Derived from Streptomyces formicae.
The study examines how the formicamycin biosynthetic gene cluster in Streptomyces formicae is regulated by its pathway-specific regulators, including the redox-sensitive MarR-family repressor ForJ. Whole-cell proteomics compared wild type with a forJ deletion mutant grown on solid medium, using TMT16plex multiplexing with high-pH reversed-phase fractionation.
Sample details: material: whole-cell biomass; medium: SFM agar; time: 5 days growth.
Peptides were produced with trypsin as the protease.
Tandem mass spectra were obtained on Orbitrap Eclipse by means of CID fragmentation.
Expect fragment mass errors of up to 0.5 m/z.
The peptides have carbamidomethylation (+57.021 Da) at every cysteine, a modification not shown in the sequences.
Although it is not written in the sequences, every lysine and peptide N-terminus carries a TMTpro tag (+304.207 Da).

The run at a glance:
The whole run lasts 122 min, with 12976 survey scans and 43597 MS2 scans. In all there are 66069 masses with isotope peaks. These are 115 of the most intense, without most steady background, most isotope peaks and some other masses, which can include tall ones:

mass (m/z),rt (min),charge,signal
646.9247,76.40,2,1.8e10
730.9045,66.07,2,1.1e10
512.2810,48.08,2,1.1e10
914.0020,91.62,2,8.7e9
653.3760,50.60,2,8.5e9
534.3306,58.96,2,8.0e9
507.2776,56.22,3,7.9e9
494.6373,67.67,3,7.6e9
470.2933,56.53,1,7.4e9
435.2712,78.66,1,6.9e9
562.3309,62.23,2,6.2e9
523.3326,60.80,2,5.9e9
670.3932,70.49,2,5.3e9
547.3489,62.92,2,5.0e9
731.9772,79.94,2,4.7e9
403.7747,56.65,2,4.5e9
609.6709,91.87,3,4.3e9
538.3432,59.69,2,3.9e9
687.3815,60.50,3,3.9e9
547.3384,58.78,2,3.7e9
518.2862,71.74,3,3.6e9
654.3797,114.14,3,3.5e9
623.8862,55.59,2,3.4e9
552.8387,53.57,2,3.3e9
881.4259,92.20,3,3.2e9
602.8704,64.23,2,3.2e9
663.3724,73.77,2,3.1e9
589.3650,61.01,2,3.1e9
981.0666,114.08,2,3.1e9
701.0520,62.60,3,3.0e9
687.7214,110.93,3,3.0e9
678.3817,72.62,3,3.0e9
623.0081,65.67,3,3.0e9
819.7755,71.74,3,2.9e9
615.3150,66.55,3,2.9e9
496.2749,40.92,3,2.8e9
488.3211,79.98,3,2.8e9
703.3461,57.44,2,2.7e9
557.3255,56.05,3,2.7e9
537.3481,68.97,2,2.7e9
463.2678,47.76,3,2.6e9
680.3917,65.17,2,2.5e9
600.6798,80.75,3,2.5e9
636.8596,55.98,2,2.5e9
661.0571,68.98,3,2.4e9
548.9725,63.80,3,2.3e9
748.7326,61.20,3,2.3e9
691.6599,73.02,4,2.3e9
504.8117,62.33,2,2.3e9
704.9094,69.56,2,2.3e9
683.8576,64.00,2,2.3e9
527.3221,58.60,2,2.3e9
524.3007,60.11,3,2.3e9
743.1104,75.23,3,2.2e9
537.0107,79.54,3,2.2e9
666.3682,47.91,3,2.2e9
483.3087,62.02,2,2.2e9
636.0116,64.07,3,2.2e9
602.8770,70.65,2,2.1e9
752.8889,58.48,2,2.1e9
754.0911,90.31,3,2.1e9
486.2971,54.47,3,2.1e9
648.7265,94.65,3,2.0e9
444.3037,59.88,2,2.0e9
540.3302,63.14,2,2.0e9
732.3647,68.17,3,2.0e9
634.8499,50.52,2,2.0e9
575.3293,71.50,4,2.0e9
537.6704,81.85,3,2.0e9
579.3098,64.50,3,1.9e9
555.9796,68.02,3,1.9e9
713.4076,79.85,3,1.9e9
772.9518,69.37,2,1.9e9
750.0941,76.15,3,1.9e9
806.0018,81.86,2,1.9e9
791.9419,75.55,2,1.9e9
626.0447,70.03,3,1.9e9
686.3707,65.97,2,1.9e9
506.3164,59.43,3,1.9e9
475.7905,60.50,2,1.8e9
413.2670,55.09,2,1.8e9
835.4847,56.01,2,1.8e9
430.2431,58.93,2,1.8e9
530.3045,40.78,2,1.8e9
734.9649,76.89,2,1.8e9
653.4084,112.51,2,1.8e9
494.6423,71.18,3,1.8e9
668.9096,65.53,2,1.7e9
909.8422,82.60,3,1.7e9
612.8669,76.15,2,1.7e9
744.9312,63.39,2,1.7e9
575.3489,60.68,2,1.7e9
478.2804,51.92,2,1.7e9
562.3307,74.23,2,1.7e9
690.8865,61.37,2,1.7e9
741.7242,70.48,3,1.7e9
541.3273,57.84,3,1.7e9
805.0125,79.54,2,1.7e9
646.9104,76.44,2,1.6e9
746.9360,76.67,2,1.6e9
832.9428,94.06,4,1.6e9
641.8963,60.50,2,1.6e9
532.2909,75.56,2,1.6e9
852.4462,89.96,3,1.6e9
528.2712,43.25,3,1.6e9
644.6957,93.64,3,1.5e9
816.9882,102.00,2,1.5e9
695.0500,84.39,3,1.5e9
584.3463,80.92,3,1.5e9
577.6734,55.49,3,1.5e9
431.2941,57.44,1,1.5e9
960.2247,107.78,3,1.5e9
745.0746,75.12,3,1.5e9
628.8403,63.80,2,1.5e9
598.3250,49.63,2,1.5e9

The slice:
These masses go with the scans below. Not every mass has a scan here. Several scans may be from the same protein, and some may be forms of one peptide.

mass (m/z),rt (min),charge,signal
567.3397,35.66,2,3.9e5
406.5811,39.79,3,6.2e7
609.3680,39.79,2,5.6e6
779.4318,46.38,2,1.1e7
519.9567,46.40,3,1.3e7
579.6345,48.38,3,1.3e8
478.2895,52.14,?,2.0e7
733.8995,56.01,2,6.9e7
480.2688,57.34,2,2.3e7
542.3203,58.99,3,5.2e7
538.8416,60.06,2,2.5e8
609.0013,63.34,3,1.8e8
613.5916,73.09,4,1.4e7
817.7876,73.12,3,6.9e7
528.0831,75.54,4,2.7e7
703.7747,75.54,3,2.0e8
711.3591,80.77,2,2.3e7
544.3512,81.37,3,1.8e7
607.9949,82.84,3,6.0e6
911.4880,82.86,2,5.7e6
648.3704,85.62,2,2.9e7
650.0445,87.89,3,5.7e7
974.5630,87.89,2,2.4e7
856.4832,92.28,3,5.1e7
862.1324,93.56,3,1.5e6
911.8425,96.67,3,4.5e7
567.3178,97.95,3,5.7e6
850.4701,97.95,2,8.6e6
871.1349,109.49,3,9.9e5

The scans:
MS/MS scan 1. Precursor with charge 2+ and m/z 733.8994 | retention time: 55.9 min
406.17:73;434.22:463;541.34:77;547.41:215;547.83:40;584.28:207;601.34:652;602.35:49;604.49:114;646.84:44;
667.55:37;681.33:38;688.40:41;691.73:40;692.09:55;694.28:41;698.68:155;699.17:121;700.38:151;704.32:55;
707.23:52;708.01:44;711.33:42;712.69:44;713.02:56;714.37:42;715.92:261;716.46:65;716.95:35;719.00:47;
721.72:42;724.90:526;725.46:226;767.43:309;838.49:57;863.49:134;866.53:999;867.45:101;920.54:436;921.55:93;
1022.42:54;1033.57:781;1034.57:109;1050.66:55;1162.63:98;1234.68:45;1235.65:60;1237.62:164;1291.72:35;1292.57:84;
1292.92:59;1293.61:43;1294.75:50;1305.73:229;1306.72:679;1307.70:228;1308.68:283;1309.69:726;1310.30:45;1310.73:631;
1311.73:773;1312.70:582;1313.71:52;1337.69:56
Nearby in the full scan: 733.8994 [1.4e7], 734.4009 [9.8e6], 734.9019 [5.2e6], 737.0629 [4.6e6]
Peak annotations: 601.34 y6; 700.38 y7; 863.49 y8; 920.54 y9; 1033.57 y10; 434.22 b1; 547.41 b2; 604.49 b3; 767.43 b4; 866.53 b5; 1050.66 b7; 1292.57 b10; 584.28 y6-NH3; 838.49 a5; 724.90 prec-H2O++; 602.35 y6 isotope; 867.45 b5 isotope; 921.55 y9 isotope; 1034.57 y10 isotope
Matches:
- ELGYVPSGNAR | 99%

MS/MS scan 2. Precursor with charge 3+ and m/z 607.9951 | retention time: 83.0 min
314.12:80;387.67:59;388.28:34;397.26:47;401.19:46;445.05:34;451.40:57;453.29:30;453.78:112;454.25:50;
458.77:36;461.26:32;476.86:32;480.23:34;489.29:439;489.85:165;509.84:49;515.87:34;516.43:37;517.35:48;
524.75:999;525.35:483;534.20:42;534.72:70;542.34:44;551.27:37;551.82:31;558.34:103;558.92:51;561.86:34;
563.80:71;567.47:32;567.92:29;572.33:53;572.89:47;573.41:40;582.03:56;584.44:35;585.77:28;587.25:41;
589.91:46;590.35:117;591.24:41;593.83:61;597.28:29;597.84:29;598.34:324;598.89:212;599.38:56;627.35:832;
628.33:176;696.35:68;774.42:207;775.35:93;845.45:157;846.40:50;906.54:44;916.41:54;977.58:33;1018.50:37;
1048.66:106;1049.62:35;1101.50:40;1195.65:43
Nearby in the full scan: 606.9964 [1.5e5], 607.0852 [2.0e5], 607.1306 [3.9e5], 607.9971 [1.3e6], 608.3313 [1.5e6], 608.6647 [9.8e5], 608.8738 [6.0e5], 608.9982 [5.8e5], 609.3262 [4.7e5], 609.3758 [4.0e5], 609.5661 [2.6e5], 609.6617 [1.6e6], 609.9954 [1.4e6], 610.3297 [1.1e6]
Peak annotations: 401.19 y3; 627.35 y5; 314.12 y5++; 774.42 y6; 845.45 y7; 916.41 y8; 458.77 y8++; 563.80 y10++; 567.47 b2; 696.35 b3; 906.54 b5; 453.78 b5++; 977.58 b6; 489.29 b6++; 1048.66 b7; 524.75 b7++; 1195.65 b8; 598.34 b8++; 775.35 y6 isotope; 846.40 y7 isotope; 1049.62 b7 isotope
Matches:
- VYEPLAAFPEPER | 99%

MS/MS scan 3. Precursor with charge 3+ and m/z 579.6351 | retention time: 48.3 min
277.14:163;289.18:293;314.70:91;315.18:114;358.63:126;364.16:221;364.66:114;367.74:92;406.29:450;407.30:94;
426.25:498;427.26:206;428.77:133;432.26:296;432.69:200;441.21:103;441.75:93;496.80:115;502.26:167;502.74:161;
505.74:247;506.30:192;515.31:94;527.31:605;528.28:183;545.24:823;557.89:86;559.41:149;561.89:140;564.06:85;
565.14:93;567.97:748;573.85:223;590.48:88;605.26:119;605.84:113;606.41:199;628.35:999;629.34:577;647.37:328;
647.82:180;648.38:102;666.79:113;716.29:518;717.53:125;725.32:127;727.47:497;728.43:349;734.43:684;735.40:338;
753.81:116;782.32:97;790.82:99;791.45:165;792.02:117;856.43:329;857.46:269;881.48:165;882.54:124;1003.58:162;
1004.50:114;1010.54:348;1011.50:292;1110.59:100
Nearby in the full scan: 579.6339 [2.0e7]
Peak annotations: 289.18 y3; 426.25 y4; 527.31 y5; 628.35 y6; 314.70 y6++; 727.47 y7; 856.43 y8; 428.77 y8++; 1003.58 y9; 502.26 y9++; 406.29 b1; 590.48 b3; 647.37 b4; 734.43 b5; 881.48 b6; 1010.54 b7; 505.74 b7++; 605.84 b9++; 496.80 b7-H2O++; 407.30 b1 isotope; 528.28 y5 isotope; 735.40 b5 isotope; 1004.50 y9 isotope
Matches:
- TPSGSFEVTTHGGR | 99%

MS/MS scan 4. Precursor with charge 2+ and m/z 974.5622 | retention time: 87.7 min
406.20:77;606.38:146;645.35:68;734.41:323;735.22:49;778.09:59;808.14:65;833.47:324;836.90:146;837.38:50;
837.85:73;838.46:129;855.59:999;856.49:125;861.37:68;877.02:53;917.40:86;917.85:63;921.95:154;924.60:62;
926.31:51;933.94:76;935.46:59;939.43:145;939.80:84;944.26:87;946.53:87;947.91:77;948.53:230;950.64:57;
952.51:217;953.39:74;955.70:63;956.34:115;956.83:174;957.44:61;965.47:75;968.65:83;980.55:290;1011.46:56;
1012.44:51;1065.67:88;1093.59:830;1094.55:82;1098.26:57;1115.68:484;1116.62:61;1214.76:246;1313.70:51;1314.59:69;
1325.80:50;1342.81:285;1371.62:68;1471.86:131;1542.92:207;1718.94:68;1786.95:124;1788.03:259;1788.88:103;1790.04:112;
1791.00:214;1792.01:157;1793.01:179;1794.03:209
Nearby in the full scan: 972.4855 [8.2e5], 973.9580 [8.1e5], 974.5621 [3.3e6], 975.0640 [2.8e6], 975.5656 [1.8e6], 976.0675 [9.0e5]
Peak annotations: 645.35 y7; 855.59 y9; 968.65 y10; 1115.68 y11; 1214.76 y12; 1342.81 y13; 1471.86 y14; 1542.92 y15; 406.20 b1; 606.38 b3; 734.41 b4; 833.47 b5; 980.55 b6; 1093.59 b7; 837.38 y9-H2O; 838.46 y9-NH3; 950.64 y10-H2O; 1325.80 y13-NH3; 952.51 a6; 1065.67 a7; 735.22 b4 isotope; 856.49 y9 isotope; 1094.55 b7 isotope; 1116.62 y11 isotope
Matches:
- TAEQVFIPLTVGGGVR | 99%

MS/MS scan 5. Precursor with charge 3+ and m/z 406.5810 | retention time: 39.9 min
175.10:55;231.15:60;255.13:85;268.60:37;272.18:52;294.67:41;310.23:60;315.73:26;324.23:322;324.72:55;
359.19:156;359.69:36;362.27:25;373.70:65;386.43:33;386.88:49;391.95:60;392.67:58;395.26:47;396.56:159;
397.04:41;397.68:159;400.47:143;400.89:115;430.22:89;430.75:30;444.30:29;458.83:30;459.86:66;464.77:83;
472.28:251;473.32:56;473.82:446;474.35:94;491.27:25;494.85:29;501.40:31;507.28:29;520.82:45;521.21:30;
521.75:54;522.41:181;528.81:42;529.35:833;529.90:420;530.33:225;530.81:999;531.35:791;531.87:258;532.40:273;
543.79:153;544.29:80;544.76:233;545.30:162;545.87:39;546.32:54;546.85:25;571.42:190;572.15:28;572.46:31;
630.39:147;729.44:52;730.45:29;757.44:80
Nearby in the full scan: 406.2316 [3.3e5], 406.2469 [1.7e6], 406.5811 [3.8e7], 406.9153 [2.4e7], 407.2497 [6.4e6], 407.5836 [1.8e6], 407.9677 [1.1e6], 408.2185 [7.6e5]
Peak annotations: 175.10 y1; 272.18 y2; 359.19 y3; 472.28 y4; 571.42 y5; 757.44 y7; 324.23 b3++; 430.22 b5++; 473.82 b6++; 522.41 b7++; 255.13 y2-NH3; 630.39 b3-NH3; 464.77 b6-H2O++; 400.89 prec-H2O+++; 473.32 y4 isotope
Matches:
- RGEVLSPR | 99%

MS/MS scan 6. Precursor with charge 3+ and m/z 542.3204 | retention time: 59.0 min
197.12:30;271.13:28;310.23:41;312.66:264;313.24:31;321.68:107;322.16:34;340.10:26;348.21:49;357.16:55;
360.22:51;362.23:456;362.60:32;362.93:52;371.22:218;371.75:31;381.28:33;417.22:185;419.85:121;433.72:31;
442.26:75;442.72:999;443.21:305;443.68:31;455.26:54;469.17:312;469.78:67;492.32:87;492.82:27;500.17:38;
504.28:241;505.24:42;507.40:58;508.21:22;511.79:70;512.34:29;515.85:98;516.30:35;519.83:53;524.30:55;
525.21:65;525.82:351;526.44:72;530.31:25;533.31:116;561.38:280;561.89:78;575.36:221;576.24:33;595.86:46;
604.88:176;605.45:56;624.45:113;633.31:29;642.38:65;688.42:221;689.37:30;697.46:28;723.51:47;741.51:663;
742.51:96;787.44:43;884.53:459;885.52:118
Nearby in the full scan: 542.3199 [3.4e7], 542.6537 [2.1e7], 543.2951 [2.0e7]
Peak annotations: 360.22 y4; 417.22 y5; 504.28 y6; 575.36 y7; 688.42 y8; 787.44 y9; 884.53 y10; 442.72 y10++; 492.32 y11++; 442.26 b1; 642.38 b3; 321.68 b3++; 741.51 b4; 371.22 b4++; 419.85 b5++; 469.17 b6++; 525.82 b7++; 561.38 b8++; 604.88 b9++; 697.46 b12++; 723.51 b4-H2O; 624.45 b3-H2O or b10-H2O++; 505.24 y6 isotope; 576.24 y7 isotope; 689.37 y8 isotope; 742.51 b4 isotope; 885.52 y10 isotope
Matches:
- HVTVPVIASGGAGR | 99%

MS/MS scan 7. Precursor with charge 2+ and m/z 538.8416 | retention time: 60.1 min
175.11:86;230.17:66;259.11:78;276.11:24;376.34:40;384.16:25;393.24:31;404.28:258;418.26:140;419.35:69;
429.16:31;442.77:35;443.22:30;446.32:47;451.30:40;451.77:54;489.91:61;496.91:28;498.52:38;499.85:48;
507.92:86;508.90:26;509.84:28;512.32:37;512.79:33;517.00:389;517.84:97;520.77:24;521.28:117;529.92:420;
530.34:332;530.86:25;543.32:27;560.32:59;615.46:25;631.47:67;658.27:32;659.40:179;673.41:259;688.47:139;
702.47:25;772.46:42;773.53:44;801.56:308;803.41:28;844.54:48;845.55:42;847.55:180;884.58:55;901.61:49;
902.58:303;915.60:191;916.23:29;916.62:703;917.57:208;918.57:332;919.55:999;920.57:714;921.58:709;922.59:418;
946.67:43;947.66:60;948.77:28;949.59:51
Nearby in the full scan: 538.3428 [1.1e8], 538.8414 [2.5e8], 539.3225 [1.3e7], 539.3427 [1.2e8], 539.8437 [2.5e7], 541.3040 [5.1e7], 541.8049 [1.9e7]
Peak annotations: 175.11 y1; 276.11 y2; 446.32 y4; 560.32 y5; 673.41 y6; 404.28 b1; 631.47 b3; 688.47 b4; 801.56 b5; 902.58 b6; 259.11 y2-NH3; 543.32 y5-NH3; 884.58 b6-H2O; 376.34 a1; 773.53 a5; 529.92 prec-H2O++
Matches:
- VINGLTR | 98%

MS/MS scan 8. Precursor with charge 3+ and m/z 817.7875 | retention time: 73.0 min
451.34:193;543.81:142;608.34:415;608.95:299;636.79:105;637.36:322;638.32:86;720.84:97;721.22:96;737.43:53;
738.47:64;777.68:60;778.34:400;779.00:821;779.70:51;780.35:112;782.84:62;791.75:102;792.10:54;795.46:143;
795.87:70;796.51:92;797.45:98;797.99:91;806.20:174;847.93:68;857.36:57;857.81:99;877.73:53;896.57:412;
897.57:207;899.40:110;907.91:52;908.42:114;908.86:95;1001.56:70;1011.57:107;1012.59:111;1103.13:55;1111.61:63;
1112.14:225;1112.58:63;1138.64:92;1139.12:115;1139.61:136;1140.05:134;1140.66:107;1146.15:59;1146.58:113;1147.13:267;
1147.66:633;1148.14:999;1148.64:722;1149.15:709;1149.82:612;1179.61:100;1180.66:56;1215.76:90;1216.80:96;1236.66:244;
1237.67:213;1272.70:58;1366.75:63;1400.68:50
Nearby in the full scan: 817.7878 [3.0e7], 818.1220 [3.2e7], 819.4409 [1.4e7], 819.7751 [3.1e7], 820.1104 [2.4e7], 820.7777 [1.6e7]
Peak annotations: 451.34 y1; 637.36 y2; 738.47 y3; 795.46 y4; 896.57 y5; 1011.57 y6; 1179.61 y8; 1236.66 y9; 737.43 b1; 543.81 b3++; 1215.76 b4; 608.34 b4++; 1272.70 b5; 636.79 b5++; 720.84 b7++; 778.34 b8++; 908.42 b11++; 857.81 b10++ or y12++; 638.32 y2 isotope; 897.57 y5 isotope; 1180.66 y8 isotope; 1237.67 y9 isotope
Matches:
- KYWEGPADTGTWK | 99%

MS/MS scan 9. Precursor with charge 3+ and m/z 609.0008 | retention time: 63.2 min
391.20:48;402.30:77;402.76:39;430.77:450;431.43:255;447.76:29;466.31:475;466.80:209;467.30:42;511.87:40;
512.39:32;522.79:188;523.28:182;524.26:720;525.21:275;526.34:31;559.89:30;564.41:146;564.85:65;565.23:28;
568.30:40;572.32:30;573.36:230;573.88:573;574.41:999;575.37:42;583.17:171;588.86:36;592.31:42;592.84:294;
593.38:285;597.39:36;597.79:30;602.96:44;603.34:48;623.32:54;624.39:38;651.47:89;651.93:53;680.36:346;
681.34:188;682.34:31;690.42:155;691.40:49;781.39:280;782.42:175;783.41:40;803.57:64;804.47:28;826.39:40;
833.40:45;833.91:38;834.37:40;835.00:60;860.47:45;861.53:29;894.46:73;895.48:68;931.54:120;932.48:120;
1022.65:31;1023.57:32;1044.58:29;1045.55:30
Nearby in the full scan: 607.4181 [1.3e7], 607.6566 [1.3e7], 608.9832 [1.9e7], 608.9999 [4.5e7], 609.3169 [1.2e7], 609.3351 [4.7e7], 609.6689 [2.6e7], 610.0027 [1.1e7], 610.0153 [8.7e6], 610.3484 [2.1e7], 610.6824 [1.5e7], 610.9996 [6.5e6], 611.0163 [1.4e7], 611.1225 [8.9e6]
Peak annotations: 524.26 y4; 623.32 y5; 680.36 y6; 781.39 y7; 391.20 y7++; 894.46 y8; 447.76 y8++; 1022.65 y10; 511.87 y10++; 568.30 y11++; 690.42 b4; 803.57 b5; 860.47 b6; 430.77 b6++; 931.54 b7; 466.31 b7++; 1044.58 b8; 522.79 b8++; 573.36 b9++; 651.47 b11++; 564.41 b9-H2O++; 592.84 b10-H2O++; 525.21 y4 isotope; 681.34 y6 isotope; 691.40 b4 isotope; 782.42 y7 isotope; 804.47 b5 isotope; 861.53 b6 isotope
Matches:
- ANAELGALTGVPHDR | 99%

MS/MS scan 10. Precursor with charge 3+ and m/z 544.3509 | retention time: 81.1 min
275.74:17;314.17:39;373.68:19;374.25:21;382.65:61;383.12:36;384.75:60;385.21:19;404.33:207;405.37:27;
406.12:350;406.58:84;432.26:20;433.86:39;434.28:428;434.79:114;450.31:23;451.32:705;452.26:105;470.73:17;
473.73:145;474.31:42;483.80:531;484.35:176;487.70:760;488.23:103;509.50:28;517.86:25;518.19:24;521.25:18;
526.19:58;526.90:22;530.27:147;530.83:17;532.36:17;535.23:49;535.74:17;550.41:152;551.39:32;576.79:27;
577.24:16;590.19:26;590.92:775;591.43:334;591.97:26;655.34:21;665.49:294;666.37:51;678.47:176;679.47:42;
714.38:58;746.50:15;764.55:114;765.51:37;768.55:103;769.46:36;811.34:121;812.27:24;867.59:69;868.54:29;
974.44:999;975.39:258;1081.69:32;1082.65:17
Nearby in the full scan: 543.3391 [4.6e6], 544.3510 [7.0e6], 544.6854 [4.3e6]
Peak annotations: 451.32 y1; 550.41 y2; 665.49 y3; 764.55 y4; 432.26 y5++; 404.33 b1; 655.34 b4; 768.55 b5; 384.75 b5++; 867.59 b6; 434.28 b6++; 483.80 b7++; 1081.69 b8; 590.92 b9++; 405.37 b1 isotope; 452.26 y1 isotope; 551.39 y2 isotope; 666.37 y3 isotope; 765.51 y4 isotope; 769.46 b5 isotope; 868.54 b6 isotope; 1082.65 b8 isotope
Matches:
- VPPGLVVDVK | 99%

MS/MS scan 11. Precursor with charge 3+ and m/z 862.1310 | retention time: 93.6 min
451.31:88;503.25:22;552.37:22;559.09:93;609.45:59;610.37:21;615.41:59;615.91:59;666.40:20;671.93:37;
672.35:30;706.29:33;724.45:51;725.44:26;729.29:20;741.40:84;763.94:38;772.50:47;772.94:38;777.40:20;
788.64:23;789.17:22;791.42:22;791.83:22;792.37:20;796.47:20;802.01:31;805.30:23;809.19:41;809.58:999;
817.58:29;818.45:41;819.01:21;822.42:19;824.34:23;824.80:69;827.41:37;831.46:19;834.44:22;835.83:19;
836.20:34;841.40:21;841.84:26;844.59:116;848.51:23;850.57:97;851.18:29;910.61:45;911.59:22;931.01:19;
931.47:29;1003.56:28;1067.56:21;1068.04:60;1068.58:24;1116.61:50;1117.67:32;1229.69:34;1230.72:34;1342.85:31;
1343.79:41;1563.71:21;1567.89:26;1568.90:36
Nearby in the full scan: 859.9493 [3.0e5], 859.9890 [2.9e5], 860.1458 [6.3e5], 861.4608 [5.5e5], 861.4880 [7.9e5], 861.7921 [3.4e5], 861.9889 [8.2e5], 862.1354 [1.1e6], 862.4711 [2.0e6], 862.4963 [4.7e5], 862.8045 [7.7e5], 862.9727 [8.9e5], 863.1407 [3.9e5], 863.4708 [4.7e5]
Peak annotations: 451.31 y1; 552.37 y2; 609.45 y3; 724.45 y4; 910.61 y6; 791.42 y12++; 817.58 b6; 1003.56 b8; 1116.61 b9; 559.09 b9++; 1229.69 b10; 615.41 b10++; 1342.85 b11; 671.93 b11++; 772.50 b13++; 1067.56 b19++; 610.37 y3 isotope; 725.44 y4 isotope; 911.59 y6 isotope; 1117.67 b9 isotope
Matches:
- AAELGAGEILLNSMDADGTK | 90%

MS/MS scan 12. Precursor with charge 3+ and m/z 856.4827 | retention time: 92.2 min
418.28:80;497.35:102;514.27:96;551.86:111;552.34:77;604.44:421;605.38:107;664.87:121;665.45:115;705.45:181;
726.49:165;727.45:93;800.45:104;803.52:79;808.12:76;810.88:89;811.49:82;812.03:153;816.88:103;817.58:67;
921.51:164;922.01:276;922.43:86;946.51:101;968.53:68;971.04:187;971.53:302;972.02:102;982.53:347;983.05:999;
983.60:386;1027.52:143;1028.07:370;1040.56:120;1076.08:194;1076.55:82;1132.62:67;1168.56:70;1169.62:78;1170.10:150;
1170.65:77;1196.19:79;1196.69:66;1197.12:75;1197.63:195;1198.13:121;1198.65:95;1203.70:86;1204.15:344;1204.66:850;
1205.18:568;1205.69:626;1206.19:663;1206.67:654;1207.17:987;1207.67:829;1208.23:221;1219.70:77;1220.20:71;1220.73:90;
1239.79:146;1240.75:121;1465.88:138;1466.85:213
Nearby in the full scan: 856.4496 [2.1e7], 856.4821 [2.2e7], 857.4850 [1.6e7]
Peak annotations: 514.27 y4; 726.49 y6; 968.53 y8; 1239.79 y11; 1465.88 y13; 811.49 y14++; 982.53 y17++; 418.28 b1; 604.44 b3; 817.58 b5; 946.51 b6; 551.86 b7++; 664.87 b9++; 921.51 b14++; 971.53 b15++; 1028.07 b16++; 1076.55 b17++; 1132.62 b18++; 1197.63 b19++; 497.35 y4-NH3; 800.45 b12++ or b5-NH3; 605.38 b3 isotope; 727.45 y6 isotope; 1240.75 y11 isotope
Matches:
- LADNVERPESLALEVLPLER | 99%

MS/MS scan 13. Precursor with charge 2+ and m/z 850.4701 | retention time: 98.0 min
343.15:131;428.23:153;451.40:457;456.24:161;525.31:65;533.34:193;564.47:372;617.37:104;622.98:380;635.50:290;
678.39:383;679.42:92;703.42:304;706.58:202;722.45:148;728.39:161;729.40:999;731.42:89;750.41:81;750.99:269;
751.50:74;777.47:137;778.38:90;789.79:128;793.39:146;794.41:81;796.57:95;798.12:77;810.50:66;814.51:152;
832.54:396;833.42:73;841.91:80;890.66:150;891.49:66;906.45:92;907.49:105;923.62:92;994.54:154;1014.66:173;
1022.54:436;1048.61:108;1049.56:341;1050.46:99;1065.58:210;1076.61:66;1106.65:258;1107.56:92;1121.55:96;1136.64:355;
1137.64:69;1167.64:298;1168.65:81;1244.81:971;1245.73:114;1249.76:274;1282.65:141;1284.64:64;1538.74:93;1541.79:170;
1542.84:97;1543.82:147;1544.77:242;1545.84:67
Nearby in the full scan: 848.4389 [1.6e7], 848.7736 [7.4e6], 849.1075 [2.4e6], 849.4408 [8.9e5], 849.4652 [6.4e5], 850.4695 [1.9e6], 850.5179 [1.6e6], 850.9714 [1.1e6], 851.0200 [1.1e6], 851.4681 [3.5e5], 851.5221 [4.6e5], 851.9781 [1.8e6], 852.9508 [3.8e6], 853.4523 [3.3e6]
Peak annotations: 678.39 y5; 793.39 y6; 906.45 y7; 1167.64 y9; 1282.65 y10; 533.34 b2; 907.49 b5; 1022.54 b6; 1121.55 b7; 1284.64 b8; 777.47 b4-NH3; 994.54 a6; 679.42 y5 isotope; 778.38 b4-NH3 isotope; 1168.65 y9 isotope
Matches:
- IDNFLDVYLQR | 90%

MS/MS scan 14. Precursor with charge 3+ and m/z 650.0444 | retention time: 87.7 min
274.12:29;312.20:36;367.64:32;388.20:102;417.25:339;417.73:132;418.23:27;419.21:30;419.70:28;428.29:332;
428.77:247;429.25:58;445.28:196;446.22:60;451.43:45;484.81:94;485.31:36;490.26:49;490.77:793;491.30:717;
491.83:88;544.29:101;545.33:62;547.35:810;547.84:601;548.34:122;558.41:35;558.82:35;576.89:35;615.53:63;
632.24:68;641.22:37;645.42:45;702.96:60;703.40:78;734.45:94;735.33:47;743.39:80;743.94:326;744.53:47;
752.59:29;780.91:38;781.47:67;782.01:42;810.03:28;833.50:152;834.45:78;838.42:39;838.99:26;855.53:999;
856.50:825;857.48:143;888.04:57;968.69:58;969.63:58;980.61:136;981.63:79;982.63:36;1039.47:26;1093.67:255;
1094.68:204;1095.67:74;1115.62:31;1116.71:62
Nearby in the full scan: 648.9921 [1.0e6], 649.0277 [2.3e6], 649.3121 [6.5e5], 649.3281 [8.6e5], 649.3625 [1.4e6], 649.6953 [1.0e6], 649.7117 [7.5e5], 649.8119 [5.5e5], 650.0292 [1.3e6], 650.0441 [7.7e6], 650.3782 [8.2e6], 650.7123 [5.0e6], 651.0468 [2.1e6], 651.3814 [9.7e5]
Same neutral mass as scan 4, in a different charge state and at about the same time. The peaks in common include that scan's b4, b5, b6, b7, y7, y9, y10 and y11.
Peak annotations: 274.12 y2; 388.20 y4; 445.28 y5; 544.29 y6; 645.42 y7; 855.53 y9; 428.29 y9++; 968.69 y10; 484.81 y10++; 1115.62 y11; 558.41 y11++; 734.45 b4; 833.50 b5; 417.25 b5++; 980.61 b6; 490.77 b6++; 1093.67 b7; 547.35 b7++; 702.96 b10++; 752.59 b11++; 743.39 b11-H2O++; 446.22 y5 isotope; 735.33 b4 isotope; 834.45 b5 isotope; 981.63 b6 isotope; 1094.68 b7 isotope
Matches:
- TAEQVFIPLTVGGGVR | 99%

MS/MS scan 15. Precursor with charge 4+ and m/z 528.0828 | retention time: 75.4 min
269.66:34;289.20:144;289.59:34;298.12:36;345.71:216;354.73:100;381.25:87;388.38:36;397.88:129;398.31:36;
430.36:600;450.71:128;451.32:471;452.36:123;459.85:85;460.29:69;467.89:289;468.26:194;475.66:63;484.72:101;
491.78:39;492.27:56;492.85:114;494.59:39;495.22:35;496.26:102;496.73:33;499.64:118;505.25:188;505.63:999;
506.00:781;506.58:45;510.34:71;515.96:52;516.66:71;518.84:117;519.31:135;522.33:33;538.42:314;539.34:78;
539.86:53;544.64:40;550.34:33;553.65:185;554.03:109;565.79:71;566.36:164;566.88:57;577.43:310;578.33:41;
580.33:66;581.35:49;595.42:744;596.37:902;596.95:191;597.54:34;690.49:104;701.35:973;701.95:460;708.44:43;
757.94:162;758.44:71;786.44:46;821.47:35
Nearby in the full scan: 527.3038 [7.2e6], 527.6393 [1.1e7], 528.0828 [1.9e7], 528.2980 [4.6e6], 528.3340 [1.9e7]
Peak annotations: 451.32 y1; 538.42 y2; 595.42 y3; 708.44 y4; 354.73 y4++; 459.85 y6++; 596.37 b5++; 701.35 b7++; 757.94 b8++; 690.49 y4-H2O; 452.36 y1 isotope; 539.34 y2 isotope
Matches:
- EKPDIPLIGSK | 99%

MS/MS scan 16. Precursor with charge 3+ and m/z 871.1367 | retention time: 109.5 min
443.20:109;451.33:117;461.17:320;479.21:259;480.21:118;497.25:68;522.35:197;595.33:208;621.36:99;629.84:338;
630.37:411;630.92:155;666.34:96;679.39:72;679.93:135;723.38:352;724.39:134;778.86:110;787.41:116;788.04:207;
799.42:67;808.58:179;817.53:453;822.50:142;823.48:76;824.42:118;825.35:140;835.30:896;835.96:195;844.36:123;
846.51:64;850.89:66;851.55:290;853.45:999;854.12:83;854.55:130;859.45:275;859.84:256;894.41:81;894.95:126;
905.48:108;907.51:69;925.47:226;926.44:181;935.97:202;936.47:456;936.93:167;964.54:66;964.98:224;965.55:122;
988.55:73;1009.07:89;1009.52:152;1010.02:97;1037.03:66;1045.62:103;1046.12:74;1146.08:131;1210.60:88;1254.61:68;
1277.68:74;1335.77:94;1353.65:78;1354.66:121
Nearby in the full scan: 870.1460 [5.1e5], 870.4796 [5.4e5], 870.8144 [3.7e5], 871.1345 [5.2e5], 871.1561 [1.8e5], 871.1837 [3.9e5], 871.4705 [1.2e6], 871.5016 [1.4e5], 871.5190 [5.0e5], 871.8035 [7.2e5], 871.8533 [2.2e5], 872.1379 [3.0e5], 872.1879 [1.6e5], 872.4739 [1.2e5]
Peak annotations: 595.33 y5; 666.34 y6; 723.38 y7; 824.42 y8; 925.47 y9; 1254.61 y12; 1353.65 y13; 846.51 b5; 1045.62 b8; 629.84 b10++; 679.39 b11++; 787.41 b13++; 844.36 b14++; 894.95 b15++; 1009.52 b18++; 1146.08 b21++; 907.51 y9-H2O; 835.30 b14-H2O++; 964.54 b17-H2O++; 724.39 y7 isotope
Matches:
- VTLLDAAGNVVDTLTTGADGTFR | 90%

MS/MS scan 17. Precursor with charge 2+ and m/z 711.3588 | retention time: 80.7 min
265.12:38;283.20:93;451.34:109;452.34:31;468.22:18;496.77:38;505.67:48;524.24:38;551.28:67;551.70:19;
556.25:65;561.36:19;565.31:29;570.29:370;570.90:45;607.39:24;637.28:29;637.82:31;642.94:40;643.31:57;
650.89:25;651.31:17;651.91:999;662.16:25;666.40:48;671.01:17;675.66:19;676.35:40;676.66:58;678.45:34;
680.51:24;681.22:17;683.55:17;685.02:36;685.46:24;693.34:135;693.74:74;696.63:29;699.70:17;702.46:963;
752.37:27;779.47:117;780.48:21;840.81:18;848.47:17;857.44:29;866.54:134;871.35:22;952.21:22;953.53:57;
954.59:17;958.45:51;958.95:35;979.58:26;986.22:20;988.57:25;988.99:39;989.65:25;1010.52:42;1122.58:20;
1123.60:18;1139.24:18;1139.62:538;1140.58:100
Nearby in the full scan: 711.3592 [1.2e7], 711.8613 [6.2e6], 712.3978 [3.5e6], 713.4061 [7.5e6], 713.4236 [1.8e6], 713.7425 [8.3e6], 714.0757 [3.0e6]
Peak annotations: 283.20 y2; 556.25 y5; 643.31 y6; 871.35 y8; 452.34 b1; 551.28 b2; 666.40 b3; 779.47 b4; 866.54 b5; 953.53 b6; 1010.52 b7; 1139.62 b8; 265.12 y2-H2O; 451.34 y4-H2O; 848.47 b5-H2O; 702.46 prec-H2O++; 780.48 b4 isotope; 954.59 b6 isotope; 1140.58 b8 isotope
Matches:
- FVDLSSGEYT | 99%

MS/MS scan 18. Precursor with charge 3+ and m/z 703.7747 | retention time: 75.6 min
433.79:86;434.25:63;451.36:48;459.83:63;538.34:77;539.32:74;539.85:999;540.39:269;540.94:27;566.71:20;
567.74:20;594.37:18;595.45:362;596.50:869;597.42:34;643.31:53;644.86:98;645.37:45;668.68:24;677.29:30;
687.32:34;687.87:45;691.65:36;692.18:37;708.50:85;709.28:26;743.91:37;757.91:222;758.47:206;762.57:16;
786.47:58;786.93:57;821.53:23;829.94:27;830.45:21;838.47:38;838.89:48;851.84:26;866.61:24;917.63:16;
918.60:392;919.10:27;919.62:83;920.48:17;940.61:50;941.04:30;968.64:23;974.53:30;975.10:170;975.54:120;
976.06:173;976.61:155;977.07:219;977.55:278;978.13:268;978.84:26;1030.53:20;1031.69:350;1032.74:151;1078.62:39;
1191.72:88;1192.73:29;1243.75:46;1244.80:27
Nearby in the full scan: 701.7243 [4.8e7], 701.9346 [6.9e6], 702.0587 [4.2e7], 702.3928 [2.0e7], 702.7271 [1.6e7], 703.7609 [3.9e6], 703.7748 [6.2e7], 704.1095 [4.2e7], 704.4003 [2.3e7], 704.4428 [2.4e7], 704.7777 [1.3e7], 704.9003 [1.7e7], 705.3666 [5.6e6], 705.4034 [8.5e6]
Same neutral mass as scan 15, at another charge and at about the same time. Shared peaks include that scan's b5++, b8++, y1, y2, y3, y4 and y6++.
Peak annotations: 451.36 y1; 538.34 y2; 595.45 y3; 708.50 y4; 821.53 y5; 918.60 y6; 459.83 y6++; 1031.69 y7; 1243.75 y9; 866.61 b2; 433.79 b2++; 1078.62 b4; 539.85 b4++; 1191.72 b5; 596.50 b5++; 644.86 b6++; 757.91 b8++; 786.47 b9++; 1032.74 y7 isotope; 1192.73 b5 isotope; 1244.80 y9 isotope
Matches:
- EKPDIPLIGSK | 99%

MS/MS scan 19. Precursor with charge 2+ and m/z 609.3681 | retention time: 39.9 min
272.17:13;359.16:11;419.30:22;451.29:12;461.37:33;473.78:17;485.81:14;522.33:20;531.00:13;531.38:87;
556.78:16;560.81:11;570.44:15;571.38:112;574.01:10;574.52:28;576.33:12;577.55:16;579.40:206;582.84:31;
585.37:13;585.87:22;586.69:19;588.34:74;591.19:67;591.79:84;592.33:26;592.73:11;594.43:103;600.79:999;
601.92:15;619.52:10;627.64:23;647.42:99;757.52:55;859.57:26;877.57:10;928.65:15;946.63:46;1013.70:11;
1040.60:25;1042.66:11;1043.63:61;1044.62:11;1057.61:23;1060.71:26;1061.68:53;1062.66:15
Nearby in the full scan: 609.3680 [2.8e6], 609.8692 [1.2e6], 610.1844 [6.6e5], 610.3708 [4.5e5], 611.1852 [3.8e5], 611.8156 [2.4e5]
Peak annotations: 571.38 y5; 757.52 y7; 461.37 b1; 647.42 b3; 859.57 b5; 946.63 b6; 1043.63 b7; 600.79 prec-H2O++; 1044.62 b7 isotope
Matches:
- RGEVLSPR | 95%

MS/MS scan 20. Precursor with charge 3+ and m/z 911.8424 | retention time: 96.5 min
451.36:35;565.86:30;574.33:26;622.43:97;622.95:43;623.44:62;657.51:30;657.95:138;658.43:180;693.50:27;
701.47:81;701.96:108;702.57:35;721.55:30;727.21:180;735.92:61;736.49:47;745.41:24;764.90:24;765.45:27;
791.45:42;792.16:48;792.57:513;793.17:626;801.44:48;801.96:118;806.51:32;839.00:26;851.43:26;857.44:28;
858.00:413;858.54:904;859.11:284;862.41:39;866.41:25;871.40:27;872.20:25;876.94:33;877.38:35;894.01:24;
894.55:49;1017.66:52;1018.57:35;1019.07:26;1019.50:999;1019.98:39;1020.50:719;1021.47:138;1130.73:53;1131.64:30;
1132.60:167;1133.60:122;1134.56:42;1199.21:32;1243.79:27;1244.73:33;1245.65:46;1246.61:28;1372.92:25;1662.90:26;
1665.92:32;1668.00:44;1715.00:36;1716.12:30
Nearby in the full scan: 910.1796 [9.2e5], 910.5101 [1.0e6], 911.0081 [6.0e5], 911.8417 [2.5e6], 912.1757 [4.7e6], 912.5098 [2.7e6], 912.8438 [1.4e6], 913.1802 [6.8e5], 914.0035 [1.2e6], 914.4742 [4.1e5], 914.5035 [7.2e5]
Peak annotations: 622.43 y5; 1019.50 y9; 1132.60 y10; 1245.65 y11; 1017.66 b7; 1130.73 b8; 1243.79 b9; 801.44 b13++; 1715.00 b14; 858.00 b14++; 735.92 b12-H2O++; 792.57 b13-H2O++; 657.95 y12-H2O++ or b10++; 701.47 b11++ or y13-H2O++; 1018.57 b7 isotope; 1131.64 b8 isotope; 1133.60 y10 isotope; 1246.61 y11 isotope; 1716.12 b14 isotope
Matches:
- IVQGDTVILASSLIPGNENAVYR | 90%

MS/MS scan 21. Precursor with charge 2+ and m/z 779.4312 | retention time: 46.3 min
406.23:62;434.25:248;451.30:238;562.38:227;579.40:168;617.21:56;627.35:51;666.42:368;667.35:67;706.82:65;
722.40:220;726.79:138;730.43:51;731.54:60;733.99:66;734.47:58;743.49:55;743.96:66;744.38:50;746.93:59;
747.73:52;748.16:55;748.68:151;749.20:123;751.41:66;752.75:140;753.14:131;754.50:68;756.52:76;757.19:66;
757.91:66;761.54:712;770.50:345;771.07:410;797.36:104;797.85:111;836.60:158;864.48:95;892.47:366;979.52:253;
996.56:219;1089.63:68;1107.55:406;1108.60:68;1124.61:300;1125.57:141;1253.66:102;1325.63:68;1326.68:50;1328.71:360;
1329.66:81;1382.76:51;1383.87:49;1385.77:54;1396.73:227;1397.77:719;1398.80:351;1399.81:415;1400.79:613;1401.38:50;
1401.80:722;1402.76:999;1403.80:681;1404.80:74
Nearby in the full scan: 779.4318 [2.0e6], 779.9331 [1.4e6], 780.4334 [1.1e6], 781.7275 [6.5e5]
Peak annotations: 451.30 y1; 579.40 y2; 666.42 y3; 836.60 y5; 996.56 y6; 1124.61 y7; 434.25 b1; 562.38 b2; 722.40 b3; 892.47 b5; 979.52 b6; 1107.55 b7; 1089.63 b7-H2O; 406.23 a1; 751.41 a4; 864.48 a5; 770.50 prec-H2O++; 667.35 y3 isotope; 1108.60 b7 isotope; 1125.57 y7 isotope
Matches:
- EQCGLSQK | 99%

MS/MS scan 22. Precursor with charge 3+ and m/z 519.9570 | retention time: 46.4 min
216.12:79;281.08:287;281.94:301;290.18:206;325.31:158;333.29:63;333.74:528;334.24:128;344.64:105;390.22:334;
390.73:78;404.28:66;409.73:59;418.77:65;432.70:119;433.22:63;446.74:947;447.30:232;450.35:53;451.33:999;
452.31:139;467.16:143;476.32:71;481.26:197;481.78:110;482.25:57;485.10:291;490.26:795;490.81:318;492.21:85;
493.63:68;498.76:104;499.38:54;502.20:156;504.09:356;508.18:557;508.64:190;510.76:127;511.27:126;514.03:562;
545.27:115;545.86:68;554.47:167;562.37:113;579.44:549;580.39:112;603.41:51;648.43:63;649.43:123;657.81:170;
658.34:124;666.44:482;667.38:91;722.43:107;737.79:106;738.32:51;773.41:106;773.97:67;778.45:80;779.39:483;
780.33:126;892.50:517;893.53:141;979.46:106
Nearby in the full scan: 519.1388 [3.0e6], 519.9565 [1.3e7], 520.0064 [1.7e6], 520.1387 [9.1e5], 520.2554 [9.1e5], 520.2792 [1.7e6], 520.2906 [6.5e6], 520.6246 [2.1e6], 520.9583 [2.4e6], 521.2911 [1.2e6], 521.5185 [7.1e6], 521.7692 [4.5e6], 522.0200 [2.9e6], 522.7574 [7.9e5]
The same neutral mass as scan 21, in a different charge state and at about the same time. Recurring here: that scan's b2, b3, b5, b6, y1, y2 and y3.
Peak annotations: 451.33 y1; 579.44 y2; 290.18 y2++; 666.44 y3; 333.74 y3++; 418.77 y5++; 498.76 y6++; 562.37 b2; 722.43 b3; 779.39 b4; 892.50 b5; 446.74 b5++; 979.46 b6; 490.26 b6++; 648.43 y3-H2O; 649.43 y3-NH3; 409.73 y5-H2O++; 481.26 b6-H2O++; 390.22 b4++ or y4++; 545.27 b2-NH3 or b7-H2O++; 514.03 prec-H2O+++; 452.31 y1 isotope; 580.39 y2 isotope; 667.38 y3 isotope; 780.33 b4 isotope; 893.53 b5 isotope
Matches:
- EQCGLSQK | 99%

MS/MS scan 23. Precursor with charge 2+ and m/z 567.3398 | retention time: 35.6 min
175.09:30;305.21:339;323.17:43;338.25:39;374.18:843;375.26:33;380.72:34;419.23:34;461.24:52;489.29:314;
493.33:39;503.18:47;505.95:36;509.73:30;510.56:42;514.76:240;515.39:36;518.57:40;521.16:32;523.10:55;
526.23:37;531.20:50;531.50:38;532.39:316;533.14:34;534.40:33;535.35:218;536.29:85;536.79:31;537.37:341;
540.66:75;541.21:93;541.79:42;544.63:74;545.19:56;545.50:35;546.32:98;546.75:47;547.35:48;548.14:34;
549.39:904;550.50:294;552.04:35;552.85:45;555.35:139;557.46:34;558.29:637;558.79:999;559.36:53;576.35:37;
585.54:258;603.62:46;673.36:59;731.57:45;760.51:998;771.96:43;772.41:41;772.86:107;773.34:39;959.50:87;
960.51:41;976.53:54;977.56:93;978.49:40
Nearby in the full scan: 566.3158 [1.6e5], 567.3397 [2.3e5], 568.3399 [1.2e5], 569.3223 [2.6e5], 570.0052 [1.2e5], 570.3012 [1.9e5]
Peak annotations: 175.09 y1; 374.18 y4; 489.29 y5; 673.36 y7; 461.24 b1; 532.39 b2; 760.51 b4; 959.50 b7; 515.39 b2-NH3; 558.79 prec-H2O++; 375.26 y4 isotope; 960.51 b7 isotope
Matches:
- RALDAAGR | 90%

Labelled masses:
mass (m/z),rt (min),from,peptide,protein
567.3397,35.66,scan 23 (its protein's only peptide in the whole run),RALDAAGR,Transcriptional regulator (A0A291Q0U0) (rests on one peptide)
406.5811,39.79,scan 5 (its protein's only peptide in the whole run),RGEVLSPR,Putative glycosyltransferase (A0A291QEX9) (rests on one peptide)
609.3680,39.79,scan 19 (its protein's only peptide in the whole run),RGEVLSPR,Putative glycosyltransferase (A0A291QEX9) (rests on one peptide)
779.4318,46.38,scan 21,EQCGLSQK,Transcriptional regulator (A0A291QLD5)
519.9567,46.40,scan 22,EQCGLSQK,Transcriptional regulator (A0A291QLD5)
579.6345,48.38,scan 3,TPSGSFEVTTHGGR,hisF
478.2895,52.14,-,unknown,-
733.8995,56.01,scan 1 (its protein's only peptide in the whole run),ELGYVPSGNAR,Ribose operon repressor (A0A291QET3) (rests on one peptide)
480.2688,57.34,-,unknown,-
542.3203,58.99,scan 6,HVTVPVIASGGAGR,hisF
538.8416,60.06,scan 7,VINGLTR,rnj
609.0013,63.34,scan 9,ANAELGALTGVPHDR,rnj
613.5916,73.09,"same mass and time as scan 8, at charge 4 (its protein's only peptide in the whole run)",KYWEGPADTGTWK,TNT domain-containing protein (A0A291QMU7) (rests on one peptide)
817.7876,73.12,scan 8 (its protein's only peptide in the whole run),KYWEGPADTGTWK,TNT domain-containing protein (A0A291QMU7) (rests on one peptide)
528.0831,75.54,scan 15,EKPDIPLIGSK,rnj
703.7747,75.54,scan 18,EKPDIPLIGSK,rnj
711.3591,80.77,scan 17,FVDLSSGEYT,alpha-amylase (A0A291QK14)
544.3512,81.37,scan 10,VPPGLVVDVK,rnj
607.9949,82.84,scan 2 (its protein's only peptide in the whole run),VYEPLAAFPEPER,DUF8083 domain-containing protein (A0A291QB16) (rests on one peptide)
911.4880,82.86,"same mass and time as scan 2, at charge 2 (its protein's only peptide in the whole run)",VYEPLAAFPEPER,DUF8083 domain-containing protein (A0A291QB16) (rests on one peptide)
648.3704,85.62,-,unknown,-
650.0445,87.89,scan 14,TAEQVFIPLTVGGGVR,hisF
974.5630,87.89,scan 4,TAEQVFIPLTVGGGVR,hisF
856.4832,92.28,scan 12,LADNVERPESLALEVLPLER,Transcriptional regulator (A0A291QLD5)
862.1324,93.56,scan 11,AAELGAGEILLNSMDADGTK,hisF
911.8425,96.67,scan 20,IVQGDTVILASSLIPGNENAVYR,rnj
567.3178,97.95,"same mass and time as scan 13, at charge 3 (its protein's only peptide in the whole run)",IDNFLDVYLQR,Formate acetyltransferase (A0A291QAA0) (rests on one peptide)
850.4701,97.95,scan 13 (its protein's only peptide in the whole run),IDNFLDVYLQR,Formate acetyltransferase (A0A291QAA0) (rests on one peptide)
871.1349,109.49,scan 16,VTLLDAAGNVVDTLTTGADGTFR,alpha-amylase (A0A291QK14)

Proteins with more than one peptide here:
- Scans 3, 4, 6, 11 and 14: 4 peptides of Imidazole glycerol phosphate synthase subunit HisF (hisF, A0ABY3WPF8). These scans cover residues 70-85, 135-148, 162-181 and 195-208 of its 251 residues.
- Scans 7, 9, 10, 15, 18 and 20: 5 peptides of Ribonuclease J (rnj, A0A291QGQ4). These scans cover residues 99-109, 284-293, 330-359 and 407-421 of its 561 residues.
- Scans 12, 21 and 22: 2 peptides of Transcriptional regulator (KY5_7255c, A0A291QLD5). These scans cover residues 18-25 and 322-341 of its 413 residues.
- Scans 16 and 17: 2 peptides of alpha-amylase (KY5_6796, A0A291QK14). These scans cover residues 748-780 of its 811 residues.